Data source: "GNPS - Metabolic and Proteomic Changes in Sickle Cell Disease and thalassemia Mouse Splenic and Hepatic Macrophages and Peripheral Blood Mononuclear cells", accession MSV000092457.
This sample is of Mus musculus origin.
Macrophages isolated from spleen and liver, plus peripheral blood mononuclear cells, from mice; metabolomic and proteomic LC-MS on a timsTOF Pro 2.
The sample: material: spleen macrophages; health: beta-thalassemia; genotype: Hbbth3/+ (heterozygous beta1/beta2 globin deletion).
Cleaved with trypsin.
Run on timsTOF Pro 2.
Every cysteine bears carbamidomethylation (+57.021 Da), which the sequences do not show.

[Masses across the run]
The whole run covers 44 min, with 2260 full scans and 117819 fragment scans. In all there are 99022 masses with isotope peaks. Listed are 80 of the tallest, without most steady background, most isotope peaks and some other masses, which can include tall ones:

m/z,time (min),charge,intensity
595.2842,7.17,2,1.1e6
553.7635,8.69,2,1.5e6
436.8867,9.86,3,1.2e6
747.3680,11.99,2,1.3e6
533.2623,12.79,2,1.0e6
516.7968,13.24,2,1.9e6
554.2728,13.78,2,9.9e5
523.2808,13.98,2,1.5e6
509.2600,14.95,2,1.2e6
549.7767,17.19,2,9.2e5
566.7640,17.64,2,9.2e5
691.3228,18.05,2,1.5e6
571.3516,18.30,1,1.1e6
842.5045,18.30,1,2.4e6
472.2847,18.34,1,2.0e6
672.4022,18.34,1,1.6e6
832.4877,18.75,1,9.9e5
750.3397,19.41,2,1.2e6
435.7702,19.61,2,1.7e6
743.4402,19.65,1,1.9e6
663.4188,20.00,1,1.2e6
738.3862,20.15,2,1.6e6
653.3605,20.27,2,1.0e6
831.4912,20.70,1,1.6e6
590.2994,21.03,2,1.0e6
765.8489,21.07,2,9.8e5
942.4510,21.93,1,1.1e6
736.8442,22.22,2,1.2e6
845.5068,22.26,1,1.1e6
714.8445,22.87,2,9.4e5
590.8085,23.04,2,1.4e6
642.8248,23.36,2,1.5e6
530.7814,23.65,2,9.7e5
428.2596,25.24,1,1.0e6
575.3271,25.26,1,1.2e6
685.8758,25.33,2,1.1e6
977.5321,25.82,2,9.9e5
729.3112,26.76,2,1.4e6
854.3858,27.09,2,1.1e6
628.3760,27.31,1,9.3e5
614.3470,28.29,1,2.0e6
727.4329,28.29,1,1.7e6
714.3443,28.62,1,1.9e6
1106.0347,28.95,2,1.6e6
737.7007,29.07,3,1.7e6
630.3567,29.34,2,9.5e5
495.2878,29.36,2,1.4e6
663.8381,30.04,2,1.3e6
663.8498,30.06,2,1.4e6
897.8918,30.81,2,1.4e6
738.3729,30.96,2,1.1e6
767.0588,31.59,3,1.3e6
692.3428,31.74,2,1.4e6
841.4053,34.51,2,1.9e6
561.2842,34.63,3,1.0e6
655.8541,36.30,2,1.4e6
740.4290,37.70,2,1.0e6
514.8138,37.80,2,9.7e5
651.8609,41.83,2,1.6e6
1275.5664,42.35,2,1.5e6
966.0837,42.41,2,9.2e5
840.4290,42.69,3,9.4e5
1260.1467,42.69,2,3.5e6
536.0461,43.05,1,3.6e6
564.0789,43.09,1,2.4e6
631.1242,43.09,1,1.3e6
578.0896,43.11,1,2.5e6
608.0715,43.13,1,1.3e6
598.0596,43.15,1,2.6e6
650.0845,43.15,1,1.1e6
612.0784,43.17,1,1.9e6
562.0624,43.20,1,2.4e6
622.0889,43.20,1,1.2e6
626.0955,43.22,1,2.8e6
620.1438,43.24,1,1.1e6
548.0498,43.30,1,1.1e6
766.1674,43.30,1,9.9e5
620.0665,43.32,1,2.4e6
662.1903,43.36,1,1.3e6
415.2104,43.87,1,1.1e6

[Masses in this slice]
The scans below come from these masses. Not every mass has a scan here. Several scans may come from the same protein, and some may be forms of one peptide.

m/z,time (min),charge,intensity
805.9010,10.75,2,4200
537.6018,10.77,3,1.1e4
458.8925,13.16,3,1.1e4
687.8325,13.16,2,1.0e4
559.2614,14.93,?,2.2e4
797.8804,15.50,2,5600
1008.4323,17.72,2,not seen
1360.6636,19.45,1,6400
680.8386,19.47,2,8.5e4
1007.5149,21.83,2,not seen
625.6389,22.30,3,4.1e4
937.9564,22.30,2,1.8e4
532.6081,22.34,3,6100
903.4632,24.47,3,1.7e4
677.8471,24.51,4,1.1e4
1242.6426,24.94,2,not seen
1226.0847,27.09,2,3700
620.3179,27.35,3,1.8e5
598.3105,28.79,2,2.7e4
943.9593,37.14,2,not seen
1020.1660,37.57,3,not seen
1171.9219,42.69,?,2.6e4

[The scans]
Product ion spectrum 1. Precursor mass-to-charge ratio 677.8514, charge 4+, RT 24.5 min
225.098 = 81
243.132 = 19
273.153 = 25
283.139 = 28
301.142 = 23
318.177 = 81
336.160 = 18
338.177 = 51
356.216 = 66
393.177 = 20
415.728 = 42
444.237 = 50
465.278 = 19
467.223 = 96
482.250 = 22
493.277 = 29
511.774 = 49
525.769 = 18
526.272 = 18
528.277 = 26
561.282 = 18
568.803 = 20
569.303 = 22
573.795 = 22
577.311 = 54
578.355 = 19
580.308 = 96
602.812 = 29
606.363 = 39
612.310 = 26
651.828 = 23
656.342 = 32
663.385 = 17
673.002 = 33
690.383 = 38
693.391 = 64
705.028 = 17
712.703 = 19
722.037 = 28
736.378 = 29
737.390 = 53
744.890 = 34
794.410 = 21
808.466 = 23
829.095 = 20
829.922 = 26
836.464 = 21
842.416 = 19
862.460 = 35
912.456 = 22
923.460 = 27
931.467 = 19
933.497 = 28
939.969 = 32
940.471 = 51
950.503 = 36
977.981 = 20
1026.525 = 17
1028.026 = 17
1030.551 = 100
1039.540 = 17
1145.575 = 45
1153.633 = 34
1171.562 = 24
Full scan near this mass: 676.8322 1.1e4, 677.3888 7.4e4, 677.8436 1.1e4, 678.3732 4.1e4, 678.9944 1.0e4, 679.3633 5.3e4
Peak labels: 318.177: y3 | 1153.633: y11 | 577.311: y11^2+ | 794.410: y15^2+ | 829.922: y16^2+ | 939.969: y18^2+ | 225.098: b2 | 338.177: b3 | 467.223: b4 | 580.308: b5 | 693.391: b6 | 415.728: b7^2+ | 444.237: b8^2+ | 525.769: b9^2+ | 561.282: b10^2+ | 528.277: y5-H2O | 568.803: y11-NH3^2+ | 931.467: y18-NH3^2+ | 602.812: b11-H2O^2+ | 356.216: int. IEI | 393.177: int. GYAT | 493.277: int. HIEI | 526.272: b9^2+ iso1 | 569.303: y11-NH3^2+ iso1 | 940.471: y18^2+ iso1
Best hit: SHIEIIHGYATFADGPRPTVEVNGK, 0.90
From: Glutathione reductase, mitochondrial (Gsr, P47791)

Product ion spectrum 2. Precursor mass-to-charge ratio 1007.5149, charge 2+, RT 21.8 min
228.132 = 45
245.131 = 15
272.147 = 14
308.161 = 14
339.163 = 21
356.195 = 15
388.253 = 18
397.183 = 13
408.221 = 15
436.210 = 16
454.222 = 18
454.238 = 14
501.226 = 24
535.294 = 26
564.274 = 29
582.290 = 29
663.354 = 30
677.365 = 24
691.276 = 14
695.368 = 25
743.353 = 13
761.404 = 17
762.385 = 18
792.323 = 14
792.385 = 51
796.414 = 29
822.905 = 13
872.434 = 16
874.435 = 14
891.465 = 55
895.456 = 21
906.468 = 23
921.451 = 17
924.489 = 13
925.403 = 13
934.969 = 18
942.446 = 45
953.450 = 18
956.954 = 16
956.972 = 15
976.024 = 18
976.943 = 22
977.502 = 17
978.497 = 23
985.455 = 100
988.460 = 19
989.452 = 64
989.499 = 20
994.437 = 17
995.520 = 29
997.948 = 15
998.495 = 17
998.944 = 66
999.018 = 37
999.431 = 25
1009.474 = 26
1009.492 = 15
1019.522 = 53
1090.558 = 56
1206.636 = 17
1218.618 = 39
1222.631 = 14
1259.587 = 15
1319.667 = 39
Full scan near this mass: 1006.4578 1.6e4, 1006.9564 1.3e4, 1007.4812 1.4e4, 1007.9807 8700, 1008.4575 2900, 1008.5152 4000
Peak labels: 388.253: y3 | 535.294: y4 | 663.354: y5 | 792.385: y6 | 891.465: y7 | 1019.522: y8 | 1090.558: y9 | 1218.618: y10 | 1319.667: y11 | 454.222: b4 | 582.290: b5 | 695.368: b6 | 796.414: b7 | 924.489: b8 | 995.520: b9 | 1222.631: b11 | 874.435: y7-NH3 | 308.161: b3-H2O | 564.274: b5-H2O | 677.365: b6-H2O | 906.468: b8-H2O | 977.502: b9-H2O | 978.497: b9-NH3 | 998.495: p-H2O^2+ | 999.018: p-NH3^2+ | 356.195: int. VQQ
Best hit: EPVQQLTQAQVEQM[+15.9949]QLK, 0.99
From: Spermidine synthase (Srm, Q64674)

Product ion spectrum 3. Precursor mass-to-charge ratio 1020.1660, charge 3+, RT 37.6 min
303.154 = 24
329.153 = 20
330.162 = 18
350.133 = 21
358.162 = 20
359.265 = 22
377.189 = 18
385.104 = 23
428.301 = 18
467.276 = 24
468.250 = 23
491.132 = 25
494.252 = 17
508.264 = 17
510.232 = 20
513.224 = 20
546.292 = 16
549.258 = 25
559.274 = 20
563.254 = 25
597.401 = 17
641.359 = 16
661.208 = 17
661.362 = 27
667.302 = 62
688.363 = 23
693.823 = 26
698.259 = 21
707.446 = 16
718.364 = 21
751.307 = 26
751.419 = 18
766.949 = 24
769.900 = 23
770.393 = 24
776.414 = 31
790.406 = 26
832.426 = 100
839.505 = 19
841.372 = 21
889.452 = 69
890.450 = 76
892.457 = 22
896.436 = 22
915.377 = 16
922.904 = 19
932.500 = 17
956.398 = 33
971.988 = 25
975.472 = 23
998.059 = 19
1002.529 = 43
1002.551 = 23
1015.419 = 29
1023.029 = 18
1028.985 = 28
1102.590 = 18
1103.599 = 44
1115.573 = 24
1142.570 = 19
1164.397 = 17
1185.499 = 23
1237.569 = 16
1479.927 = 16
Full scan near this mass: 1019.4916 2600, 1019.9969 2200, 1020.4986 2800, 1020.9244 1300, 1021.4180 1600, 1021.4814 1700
Peak labels: 832.426: y10 | 889.452: y11 | 1002.529: y12 | 667.302: b7 | 890.450: y11 iso1
Best hit: ASPGEPQPPAPDTSSFDYLVIGGGSGGLASAR, 0.60
From: Glutathione reductase, mitochondrial (Gsr, P47791), if the peptide is right

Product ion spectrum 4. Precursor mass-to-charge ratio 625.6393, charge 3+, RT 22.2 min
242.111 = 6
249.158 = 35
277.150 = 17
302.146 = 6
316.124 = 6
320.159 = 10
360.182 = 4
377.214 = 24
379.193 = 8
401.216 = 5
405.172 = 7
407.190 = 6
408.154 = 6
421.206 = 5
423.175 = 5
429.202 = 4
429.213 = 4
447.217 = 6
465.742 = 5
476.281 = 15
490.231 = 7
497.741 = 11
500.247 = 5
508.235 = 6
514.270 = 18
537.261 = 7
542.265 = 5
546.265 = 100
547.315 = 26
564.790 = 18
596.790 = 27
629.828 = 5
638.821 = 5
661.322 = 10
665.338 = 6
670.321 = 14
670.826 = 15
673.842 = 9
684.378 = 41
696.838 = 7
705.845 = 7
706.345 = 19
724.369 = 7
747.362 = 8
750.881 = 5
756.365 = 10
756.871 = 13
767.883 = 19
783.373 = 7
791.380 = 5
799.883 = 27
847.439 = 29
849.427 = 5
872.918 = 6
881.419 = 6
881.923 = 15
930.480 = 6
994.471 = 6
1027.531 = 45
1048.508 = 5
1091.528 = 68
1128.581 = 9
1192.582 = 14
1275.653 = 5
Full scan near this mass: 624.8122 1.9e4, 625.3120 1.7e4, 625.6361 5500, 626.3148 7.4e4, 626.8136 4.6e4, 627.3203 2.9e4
Peak labels: 377.214: y3 | 476.281: y4 | 547.315: y5 | 684.378: y6 | 847.439: y7 | 994.471: y8 | 497.741: y8^2+ | 1091.528: y9 | 546.265: y9^2+ | 1192.582: y10 | 596.790: y10^2+ | 670.321: y11^2+ | 705.845: y12^2+ | 756.365: y13^2+ | 799.883: y14^2+ | 881.419: y15^2+ | 277.150: b2 | 360.182: y3-NH3 | 930.480: y8-CH4SO | 465.742: y8-CH4SO^2+ | 1027.531: y9-CH4SO | 514.270: y9-CH4SO^2+ | 537.261: y9-H2O^2+ | 1128.581: y10-CH4SO | 564.790: y10-CH4SO^2+ | 1275.653: y11-CH4SO | 661.322: y11-H2O^2+ | 673.842: y12-CH4SO^2+ | 696.838: y12-H2O^2+ | 724.369: y13-CH4SO^2+ | 747.362: y13-H2O^2+ | 767.883: y14-CH4SO^2+ | 447.217: b4-H2O | 665.338: b6-H2O | 791.380: b14-H2O^2+ | 249.158: a2 | 320.159: int. TAF | 407.190: int. STAF | 421.206: int. TAFT | 670.826: y11^2+ iso1 | 756.871: y13^2+ iso1
Best hit: IYSTAFTPM[+15.9949]YHAVTTR, 0.99
From: Glutathione reductase, mitochondrial (Gsr, P47791)

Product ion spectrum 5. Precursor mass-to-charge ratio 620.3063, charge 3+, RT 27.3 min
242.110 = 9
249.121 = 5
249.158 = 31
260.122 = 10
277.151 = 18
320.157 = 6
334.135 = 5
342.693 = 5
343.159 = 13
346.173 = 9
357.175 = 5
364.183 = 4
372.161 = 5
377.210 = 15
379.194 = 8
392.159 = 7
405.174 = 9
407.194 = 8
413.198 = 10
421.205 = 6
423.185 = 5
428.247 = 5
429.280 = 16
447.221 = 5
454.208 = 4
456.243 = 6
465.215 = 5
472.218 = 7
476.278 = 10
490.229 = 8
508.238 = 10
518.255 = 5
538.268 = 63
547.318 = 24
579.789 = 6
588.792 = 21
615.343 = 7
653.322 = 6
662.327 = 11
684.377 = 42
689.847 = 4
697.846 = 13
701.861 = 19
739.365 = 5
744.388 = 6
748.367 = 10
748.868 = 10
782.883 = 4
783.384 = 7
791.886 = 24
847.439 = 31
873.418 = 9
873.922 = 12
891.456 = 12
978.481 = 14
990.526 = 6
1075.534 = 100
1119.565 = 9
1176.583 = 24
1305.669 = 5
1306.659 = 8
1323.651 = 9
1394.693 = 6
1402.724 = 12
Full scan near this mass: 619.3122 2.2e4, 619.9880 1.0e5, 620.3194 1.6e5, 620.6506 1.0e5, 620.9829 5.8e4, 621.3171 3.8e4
Relative to scan 4, the neutral mass is about 16.00 Da lighter. The peaks in common include scan 4's b2, y3, y4, y5, y6 and y7. Moved by the same mass, divided by the ion's charge: scan 4's y8 to 978.481, y9 to 1075.534, y9^2+ to 538.268, y10 to 1176.583, y10^2+ to 588.792.
Peak labels: 377.210: y3 | 476.278: y4 | 547.318: y5 | 684.377: y6 | 342.693: y6^2+ | 847.439: y7 | 978.481: y8 | 1075.534: y9 | 538.268: y9^2+ | 1176.583: y10 | 588.792: y10^2+ | 1323.651: y11 | 662.327: y11^2+ | 1394.693: y12 | 697.846: y12^2+ | 748.367: y13^2+ | 791.886: y14^2+ | 873.418: y15^2+ | 277.151: b2 | 364.183: b3 | 579.789: y10-H2O^2+ | 653.322: y11-H2O^2+ | 739.365: y13-H2O^2+ | 782.883: y14-H2O^2+ | 346.173: b3-H2O | 447.221: b4-H2O | 518.255: b5-H2O | 783.384: b14-H2O^2+ | 249.158: a2 | 249.121: int. FT | 260.122: int. STA | 320.157: int. TAF | 392.159: int. PMY | 407.194: int. STAF | 421.205: int. TAFT | 423.185: int. YSTA | 748.868: y13^2+ iso1 | 873.922: y15^2+ iso1
Best hit: IYSTAFTPMYHAVTTR, 0.99
From: Glutathione reductase, mitochondrial (Gsr, P47791)
Likely also present: VGDAIPSVEVFEGEPGKK (3+), giving 343.159: b4 | 429.280: y4 | 456.243: b5 | 615.343: y6 | 744.388: y7 | 891.456: y8 | 990.526: y9 | 1119.565: y10 | 1305.669: y12 | 1402.724: y13

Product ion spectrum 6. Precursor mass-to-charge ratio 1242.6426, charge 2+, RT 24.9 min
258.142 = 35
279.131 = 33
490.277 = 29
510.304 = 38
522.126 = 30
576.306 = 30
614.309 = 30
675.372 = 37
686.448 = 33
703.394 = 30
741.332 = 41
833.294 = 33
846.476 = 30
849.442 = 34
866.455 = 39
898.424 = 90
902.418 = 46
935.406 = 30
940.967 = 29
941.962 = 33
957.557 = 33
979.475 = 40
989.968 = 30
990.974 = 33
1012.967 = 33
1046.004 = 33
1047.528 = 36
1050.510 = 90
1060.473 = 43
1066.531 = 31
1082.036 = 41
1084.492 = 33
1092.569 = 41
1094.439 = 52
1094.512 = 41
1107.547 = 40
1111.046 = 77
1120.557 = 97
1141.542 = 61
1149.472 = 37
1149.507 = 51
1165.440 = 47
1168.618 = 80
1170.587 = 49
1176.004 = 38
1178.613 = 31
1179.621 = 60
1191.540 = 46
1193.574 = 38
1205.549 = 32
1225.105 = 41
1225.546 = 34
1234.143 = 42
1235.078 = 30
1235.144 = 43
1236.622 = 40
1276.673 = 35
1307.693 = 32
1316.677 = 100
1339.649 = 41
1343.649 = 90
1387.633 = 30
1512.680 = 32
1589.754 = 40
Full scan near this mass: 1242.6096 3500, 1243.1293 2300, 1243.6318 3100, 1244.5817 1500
Peak labels: 979.475: y8 | 1094.512: y9 | 1193.574: y10 | 614.309: b6 | 1178.613: b11 | 1047.528: b10-H2O | 1111.046: b20-H2O^2+ | 1234.143: p-NH3^2+
Best hit: VGIQTDEKGHILVDEFQNTNVK, 0.60
From: Glutathione reductase, mitochondrial (Gsr, P47791), if the peptide is right

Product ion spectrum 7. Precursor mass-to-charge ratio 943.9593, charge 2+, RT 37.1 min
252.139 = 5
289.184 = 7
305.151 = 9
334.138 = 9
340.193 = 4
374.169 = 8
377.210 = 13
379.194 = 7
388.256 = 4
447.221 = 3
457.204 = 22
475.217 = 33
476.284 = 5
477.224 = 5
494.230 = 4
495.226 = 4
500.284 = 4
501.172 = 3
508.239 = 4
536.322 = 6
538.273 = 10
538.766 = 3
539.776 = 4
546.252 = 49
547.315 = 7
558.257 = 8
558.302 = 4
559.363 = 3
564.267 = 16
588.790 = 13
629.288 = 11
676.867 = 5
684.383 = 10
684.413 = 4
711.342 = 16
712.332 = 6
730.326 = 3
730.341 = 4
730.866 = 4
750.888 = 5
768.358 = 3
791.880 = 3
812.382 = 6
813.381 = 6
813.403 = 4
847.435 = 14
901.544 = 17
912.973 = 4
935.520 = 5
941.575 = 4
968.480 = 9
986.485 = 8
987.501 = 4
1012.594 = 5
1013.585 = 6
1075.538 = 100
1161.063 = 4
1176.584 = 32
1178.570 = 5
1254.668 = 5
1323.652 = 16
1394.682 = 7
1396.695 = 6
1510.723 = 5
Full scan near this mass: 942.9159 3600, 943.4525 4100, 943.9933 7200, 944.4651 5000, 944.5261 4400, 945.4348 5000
Relative to scan 5, this peptide measures about 28.01 Da heavier. Shared peaks include scan 5's y7, y9, y9^2+, y10, y10^2+, y11, y12 and y14^2+. Shifted by that mass: scan 5's b2 to 305.151.
Peak labels: 377.210: y3 | 476.284: y4 | 547.315: y5 | 684.383: y6 | 847.435: y7 | 1075.538: y9 | 538.273: y9^2+ | 1176.584: y10 | 588.790: y10^2+ | 1323.652: y11 | 1394.682: y12 | 791.880: y14^2+ | 305.151: b2 | 564.267: b5 | 711.342: b6 | 812.382: b7 | 1510.723: b13 | 374.169: b3-H2O | 475.217: b4-H2O | 546.252: b5-H2O
Best hit: [+27.9949]-IYSTAFTPMYHAVTTR, 0.90
From: Glutathione reductase, mitochondrial (Gsr, P47791)

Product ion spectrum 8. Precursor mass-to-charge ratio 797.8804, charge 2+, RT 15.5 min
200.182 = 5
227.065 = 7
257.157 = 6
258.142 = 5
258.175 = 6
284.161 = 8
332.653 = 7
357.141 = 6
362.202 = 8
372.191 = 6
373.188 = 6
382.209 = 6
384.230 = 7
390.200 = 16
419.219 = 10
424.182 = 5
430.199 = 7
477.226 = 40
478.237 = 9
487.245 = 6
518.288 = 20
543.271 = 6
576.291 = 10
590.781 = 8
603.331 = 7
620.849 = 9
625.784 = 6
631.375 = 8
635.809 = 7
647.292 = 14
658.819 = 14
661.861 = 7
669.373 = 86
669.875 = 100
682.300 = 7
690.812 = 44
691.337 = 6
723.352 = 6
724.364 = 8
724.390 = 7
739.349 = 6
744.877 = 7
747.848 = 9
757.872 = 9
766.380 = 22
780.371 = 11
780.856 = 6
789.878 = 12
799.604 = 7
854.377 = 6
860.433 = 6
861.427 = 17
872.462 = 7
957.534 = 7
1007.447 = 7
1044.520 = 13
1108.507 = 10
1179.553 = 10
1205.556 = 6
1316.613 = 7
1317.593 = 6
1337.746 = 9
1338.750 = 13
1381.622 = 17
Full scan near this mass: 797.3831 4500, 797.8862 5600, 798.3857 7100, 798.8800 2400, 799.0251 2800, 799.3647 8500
Peak labels: 390.200: y3 | 477.226: y4 | 576.291: y5 | 723.352: y6 | 860.433: y7 | 1007.447: y8 | 1108.507: y9 | 1179.553: y10 | 647.292: y11^2+ | 690.812: y12^2+ | 487.245: b5 | 1205.556: b11 | 372.191: y3-H2O | 682.300: y12-NH3^2+ | 284.161: b3-H2O | 854.377: b8-H2O | 1316.613: b12-H2O | 1317.593: b12-NH3
Best hit: TLSNATM[+15.9949]HFVSENK, 0.99
From: CYFIP-related Rac1 interactor A (Cyria, Q8BHZ0)

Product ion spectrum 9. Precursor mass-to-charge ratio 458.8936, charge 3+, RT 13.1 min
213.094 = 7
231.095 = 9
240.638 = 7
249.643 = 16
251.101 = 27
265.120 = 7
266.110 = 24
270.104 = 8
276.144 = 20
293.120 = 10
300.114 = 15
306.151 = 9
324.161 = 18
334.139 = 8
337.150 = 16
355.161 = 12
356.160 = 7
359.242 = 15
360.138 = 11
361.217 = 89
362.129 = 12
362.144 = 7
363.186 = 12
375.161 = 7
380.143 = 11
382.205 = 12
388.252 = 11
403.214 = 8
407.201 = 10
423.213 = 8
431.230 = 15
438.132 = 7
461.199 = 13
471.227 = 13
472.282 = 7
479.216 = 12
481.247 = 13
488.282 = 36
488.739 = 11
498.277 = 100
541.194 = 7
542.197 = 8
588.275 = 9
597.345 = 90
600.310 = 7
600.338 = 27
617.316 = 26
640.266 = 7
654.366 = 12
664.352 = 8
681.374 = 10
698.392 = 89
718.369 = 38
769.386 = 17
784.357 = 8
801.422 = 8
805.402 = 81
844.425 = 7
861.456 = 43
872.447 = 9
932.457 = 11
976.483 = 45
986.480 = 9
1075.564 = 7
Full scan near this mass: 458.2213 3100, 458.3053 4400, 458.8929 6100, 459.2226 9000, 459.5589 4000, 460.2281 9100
Peak labels: 361.217: y3 | 498.277: y4 | 249.643: y4^2+ | 597.345: y5 | 698.392: y6 | 861.456: y7 | 431.230: y7^2+ | 976.483: y8 | 488.739: y8^2+ | 481.247: y4-NH3 | 240.638: y4-H2O^2+ | 681.374: y6-NH3 | 844.425: y7-NH3 | 265.120: int. YT | 380.143: int. DYT | 479.216: int. VDYT
Best hit: ANNVDYTVHSVR, 0.99
From: Tripeptidyl-peptidase 2 (Tpp2, Q64514)

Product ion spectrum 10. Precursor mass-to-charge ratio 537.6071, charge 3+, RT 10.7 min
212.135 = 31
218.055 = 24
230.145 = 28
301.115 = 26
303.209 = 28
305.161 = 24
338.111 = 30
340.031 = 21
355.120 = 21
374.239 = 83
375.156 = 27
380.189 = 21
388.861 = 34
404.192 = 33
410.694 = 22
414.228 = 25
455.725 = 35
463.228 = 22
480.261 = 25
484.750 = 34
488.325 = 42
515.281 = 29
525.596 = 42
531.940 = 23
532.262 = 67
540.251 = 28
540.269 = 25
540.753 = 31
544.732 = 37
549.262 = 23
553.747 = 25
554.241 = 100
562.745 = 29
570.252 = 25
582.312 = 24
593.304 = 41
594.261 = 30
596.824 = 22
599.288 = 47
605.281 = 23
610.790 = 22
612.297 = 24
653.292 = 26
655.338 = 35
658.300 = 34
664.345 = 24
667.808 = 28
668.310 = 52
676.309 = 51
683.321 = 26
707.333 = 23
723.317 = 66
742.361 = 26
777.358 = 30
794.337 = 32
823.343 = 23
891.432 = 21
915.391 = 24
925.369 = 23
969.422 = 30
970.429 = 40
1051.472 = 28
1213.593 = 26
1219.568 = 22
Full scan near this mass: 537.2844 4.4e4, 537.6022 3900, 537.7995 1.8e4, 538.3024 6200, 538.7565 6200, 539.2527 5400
Peak labels: 374.239: y3 | 599.288: y10^2+ | 414.228: b4 | 515.281: b5 | 562.745: b10^2+ | 676.309: b12^2+ | 540.251: y9-NH3^2+ | 969.422: b9-H2O | 970.429: b9-NH3 | 553.747: b10-H2O^2+ | 554.241: b10-NH3^2+ | 1219.568: b11-H2O | 610.790: b11-NH3^2+ | 667.808: b12-NH3^2+ | 531.940: p-NH3^3+ | 540.753: y9-NH3^2+ iso1
Best hit: EGVKTENNDHINLK, 0.90
From: Small ubiquitin-related modifier 2 (Sumo2, P61957)

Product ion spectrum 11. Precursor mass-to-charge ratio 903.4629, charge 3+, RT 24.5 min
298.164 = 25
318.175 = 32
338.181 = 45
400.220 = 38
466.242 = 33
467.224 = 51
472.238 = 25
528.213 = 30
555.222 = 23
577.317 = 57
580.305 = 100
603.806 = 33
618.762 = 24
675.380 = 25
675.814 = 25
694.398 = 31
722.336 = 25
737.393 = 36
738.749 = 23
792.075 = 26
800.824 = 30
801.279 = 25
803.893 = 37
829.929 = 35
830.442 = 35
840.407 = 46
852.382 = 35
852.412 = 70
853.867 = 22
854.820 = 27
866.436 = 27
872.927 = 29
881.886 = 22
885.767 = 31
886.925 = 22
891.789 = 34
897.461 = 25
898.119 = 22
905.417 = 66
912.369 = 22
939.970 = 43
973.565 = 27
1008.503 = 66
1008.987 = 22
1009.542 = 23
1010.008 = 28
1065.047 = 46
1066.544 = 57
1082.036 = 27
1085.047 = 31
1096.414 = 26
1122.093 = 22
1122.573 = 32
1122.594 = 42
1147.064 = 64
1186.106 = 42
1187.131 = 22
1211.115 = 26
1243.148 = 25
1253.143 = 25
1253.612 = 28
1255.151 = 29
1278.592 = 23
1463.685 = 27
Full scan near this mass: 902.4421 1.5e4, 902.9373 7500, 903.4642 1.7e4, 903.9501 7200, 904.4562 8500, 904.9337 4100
Same neutral mass as scan 1, at another charge and at about the same time. Shared peaks include scan 1's b3, b4, b5, y3, y11^2+, y16^2+ and y18^2+.
Peak labels: 318.175: y3 | 577.317: y11^2+ | 829.929: y16^2+ | 939.970: y18^2+ | 1008.503: y19^2+ | 1065.047: y20^2+ | 1186.106: y22^2+ | 338.181: b3 | 467.224: b4 | 580.305: b5 | 830.442: b7 | 1082.036: b20^2+ | 1253.143: b23^2+ | 400.220: y4-NH3 | 675.380: b6-H2O | 897.461: p-H2O^3+
Best hit: SHIEIIHGYATFADGPRPTVEVNGK, 0.90
From: Glutathione reductase, mitochondrial (Gsr, P47791)

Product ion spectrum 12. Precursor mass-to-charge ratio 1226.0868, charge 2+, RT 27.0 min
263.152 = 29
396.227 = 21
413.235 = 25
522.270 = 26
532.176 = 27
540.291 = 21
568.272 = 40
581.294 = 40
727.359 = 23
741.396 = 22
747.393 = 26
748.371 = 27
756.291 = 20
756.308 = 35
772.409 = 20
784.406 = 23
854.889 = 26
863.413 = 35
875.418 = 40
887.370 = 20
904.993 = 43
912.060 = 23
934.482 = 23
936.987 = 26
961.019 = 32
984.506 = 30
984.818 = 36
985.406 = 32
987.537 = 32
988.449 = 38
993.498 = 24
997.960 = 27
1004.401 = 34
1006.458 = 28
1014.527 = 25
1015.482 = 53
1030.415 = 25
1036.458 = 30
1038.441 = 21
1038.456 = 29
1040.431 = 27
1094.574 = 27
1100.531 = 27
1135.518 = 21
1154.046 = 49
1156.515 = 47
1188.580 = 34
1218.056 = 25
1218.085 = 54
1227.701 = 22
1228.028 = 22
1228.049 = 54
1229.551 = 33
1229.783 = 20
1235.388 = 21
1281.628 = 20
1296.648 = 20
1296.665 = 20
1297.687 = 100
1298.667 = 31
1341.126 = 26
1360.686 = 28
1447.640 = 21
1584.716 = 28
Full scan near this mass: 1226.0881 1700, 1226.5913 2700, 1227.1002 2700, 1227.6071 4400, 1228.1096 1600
Peak labels: 540.291: y4 | 1296.665: y11 | 784.406: y14^2+ | 904.993: y16^2+ | 532.176: b4 | 756.291: b6 | 985.406: b8 | 1038.441: b9-H2O
Best hit: CQNEQ[-17.0265]LQTAVTQQASQIQQHK, 0.25; else CQNEQLQ[-17.0265]TAVTQQASQIQQHK, 0.05
The fragments leave the site open.
From: General vesicular transport factor p115 (Uso1, Q9Z1Z0), if the peptide is right

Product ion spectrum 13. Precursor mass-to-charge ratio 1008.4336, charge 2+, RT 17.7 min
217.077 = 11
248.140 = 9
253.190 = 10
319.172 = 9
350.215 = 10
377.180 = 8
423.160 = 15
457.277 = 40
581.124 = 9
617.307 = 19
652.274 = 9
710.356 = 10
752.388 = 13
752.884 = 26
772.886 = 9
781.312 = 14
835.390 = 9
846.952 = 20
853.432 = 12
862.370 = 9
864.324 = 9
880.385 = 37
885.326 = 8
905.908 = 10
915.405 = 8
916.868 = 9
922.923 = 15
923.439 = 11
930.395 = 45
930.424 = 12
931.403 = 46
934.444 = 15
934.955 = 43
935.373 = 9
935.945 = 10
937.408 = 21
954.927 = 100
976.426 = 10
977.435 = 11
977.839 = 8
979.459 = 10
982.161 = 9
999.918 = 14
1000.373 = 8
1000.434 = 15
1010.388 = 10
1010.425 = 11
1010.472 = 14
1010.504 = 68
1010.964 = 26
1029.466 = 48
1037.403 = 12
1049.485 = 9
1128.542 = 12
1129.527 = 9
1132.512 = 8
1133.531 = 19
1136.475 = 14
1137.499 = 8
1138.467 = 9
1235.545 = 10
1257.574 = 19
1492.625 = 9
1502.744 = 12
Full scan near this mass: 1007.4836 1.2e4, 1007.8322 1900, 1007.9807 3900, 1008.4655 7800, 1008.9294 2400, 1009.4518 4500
Peak labels: none made
Best hit: none found

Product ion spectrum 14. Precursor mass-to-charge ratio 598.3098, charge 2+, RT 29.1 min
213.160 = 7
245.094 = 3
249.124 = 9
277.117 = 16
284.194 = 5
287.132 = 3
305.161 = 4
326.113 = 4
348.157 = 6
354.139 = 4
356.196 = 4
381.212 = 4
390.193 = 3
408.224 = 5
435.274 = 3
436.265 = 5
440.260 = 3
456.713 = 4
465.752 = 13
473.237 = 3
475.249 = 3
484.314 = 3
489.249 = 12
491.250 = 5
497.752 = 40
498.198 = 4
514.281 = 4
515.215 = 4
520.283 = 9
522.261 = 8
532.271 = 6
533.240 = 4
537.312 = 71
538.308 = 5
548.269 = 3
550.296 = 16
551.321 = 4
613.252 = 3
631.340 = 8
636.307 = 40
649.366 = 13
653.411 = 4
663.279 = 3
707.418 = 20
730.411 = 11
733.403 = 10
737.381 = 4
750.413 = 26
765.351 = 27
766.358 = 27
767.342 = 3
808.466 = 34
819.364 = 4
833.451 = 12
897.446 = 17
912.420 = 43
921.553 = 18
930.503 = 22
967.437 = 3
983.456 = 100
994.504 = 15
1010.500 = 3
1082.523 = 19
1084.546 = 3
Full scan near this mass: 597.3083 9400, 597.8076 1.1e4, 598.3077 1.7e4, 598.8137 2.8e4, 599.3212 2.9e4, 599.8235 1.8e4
Peak labels: 522.261: y4 | 636.307: y5 | 765.351: y6 | 912.420: y7 | 456.713: y7^2+ | 983.456: y8 | 1082.523: y9 | 213.160: b2 | 284.194: b3 | 287.132: y2-NH3 | 348.157: int. AFE
Best hit: IVAFENAFER, 0.99
From: General vesicular transport factor p115 (Uso1, Q9Z1Z0)
Likely also present: SIPM[+15.9949]TVDFIR (2+), giving 435.274: y3 | 550.296: y4 | 649.366: y5 | 750.413: y6 | 897.446: y7 | 994.504: y8

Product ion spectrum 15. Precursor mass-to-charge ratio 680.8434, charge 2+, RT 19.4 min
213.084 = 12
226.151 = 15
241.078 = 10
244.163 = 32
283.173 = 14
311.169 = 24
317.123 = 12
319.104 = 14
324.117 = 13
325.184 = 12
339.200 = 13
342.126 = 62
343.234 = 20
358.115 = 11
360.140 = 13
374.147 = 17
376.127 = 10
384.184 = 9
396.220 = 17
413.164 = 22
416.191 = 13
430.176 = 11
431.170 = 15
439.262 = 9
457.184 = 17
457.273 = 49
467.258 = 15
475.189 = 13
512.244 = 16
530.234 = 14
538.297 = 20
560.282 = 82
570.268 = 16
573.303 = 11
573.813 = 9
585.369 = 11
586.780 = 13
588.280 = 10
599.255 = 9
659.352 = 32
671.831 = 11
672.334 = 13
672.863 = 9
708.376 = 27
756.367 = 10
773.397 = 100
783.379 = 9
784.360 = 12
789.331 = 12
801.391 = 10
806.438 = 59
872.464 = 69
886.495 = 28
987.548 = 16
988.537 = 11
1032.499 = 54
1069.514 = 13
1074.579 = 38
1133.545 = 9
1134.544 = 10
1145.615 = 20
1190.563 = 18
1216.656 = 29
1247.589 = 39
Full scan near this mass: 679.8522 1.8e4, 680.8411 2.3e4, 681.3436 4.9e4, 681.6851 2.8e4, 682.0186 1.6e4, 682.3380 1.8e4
Peak labels: 244.163: y2 | 343.234: y3 | 560.282: y5 | 659.352: y6 | 773.397: y7 | 872.464: y8 | 1032.499: y9 | 1133.545: y10 | 1190.563: y11 | 1247.589: y12 | 588.280: b6 | 801.391: b8 | 756.367: y7-NH3 | 586.780: y11-H2O^2+ | 311.169: b4-H2O | 570.268: b6-H2O | 783.379: b8-H2O | 784.360: b8-NH3 | 671.831: p-H2O^2+ | 672.334: p-NH3^2+ | 319.104: int. GTC | 374.147: int. CVN | 376.127: int. GGTC | 431.170: int. NVGC | 1134.544: y10 iso1
Best hit: LGGTCVNVGCVPK, 0.99
From: Glutathione reductase, mitochondrial (Gsr, P47791)

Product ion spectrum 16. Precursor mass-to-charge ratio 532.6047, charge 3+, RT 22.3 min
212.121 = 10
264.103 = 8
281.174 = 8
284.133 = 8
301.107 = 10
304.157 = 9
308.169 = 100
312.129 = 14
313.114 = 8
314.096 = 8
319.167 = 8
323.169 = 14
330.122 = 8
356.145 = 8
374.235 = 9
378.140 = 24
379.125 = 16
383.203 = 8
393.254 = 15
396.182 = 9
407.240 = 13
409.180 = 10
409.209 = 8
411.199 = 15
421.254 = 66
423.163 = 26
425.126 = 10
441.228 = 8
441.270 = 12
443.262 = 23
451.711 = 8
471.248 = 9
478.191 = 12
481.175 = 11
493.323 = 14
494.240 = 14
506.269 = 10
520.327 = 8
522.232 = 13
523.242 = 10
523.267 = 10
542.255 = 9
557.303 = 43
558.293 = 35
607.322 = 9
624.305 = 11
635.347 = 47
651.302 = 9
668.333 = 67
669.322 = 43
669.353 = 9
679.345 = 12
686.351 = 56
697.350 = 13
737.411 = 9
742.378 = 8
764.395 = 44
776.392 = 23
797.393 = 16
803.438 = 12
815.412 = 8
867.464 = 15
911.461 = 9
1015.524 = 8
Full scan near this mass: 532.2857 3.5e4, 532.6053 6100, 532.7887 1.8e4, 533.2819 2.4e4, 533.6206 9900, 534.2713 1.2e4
Peak labels: 443.262: y4 | 557.303: y5 | 308.169: b3 | 421.254: b4 | 520.327: b5 | 635.347: b6 | 764.395: b7 | 911.461: b8 | 668.333: y6-NH3 | 815.412: y7-NH3 | 312.129: int. NT[-18.0106]N | 411.199: int. NT[-18.0106]NV | 441.270: int. ILVD
Best hit: GHILVDEFQNT[-18.0106]NVK, 0.70
From: Glutathione reductase, mitochondrial (Gsr, P47791), if the peptide is right

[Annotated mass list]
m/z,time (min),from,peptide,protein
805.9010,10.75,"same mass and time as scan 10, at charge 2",EGVKTENNDHINLK,Sumo2
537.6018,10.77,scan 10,EGVKTENNDHINLK,Sumo2
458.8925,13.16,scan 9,ANNVDYTVHSVR,Tpp2
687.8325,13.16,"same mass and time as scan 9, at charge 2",ANNVDYTVHSVR,Tpp2
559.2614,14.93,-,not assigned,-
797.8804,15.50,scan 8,TLSNATM[+15.9949]HFVSENK,Cyria
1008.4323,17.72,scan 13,not assigned,-
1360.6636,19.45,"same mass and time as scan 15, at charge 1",LGGTCVNVGCVPK,Gsr
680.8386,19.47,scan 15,LGGTCVNVGCVPK,Gsr
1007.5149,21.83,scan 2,EPVQQLTQAQVEQM[+15.9949]QLK,Srm
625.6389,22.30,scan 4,IYSTAFTPM[+15.9949]YHAVTTR,Gsr
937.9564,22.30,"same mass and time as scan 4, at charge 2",IYSTAFTPM[+15.9949]YHAVTTR,Gsr
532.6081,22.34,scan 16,GHILVDEFQNT[-18.0106]NVK (uncertain),"Gsr, if the peptide is right"
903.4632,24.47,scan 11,SHIEIIHGYATFADGPRPTVEVNGK,Gsr
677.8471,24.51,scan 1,SHIEIIHGYATFADGPRPTVEVNGK,Gsr
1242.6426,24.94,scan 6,VGIQTDEKGHILVDEFQNTNVK (uncertain),"Gsr, if the peptide is right"
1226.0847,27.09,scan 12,CQNEQ[-17.0265]LQTAVTQQASQIQQHK (only a guess),"Uso1, if the peptide is right"
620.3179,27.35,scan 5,IYSTAFTPMYHAVTTR,Gsr
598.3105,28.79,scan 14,IVAFENAFER,Uso1
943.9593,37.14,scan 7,[+27.9949]-IYSTAFTPMYHAVTTR,Gsr
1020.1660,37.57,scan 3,ASPGEPQPPAPDTSSFDYLVIGGGSGGLASAR (uncertain),"Gsr, if the peptide is right"
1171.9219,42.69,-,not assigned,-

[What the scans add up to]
- Scans 1, 4, 5, 7, 11 and 15: 3 peptides of Glutathione reductase, mitochondrial (Gsr, P47791). These scans cover residues 76-88, 143-167 and 420-435 of its 500 residues. Scans 3, 6 and 16 may belong here too.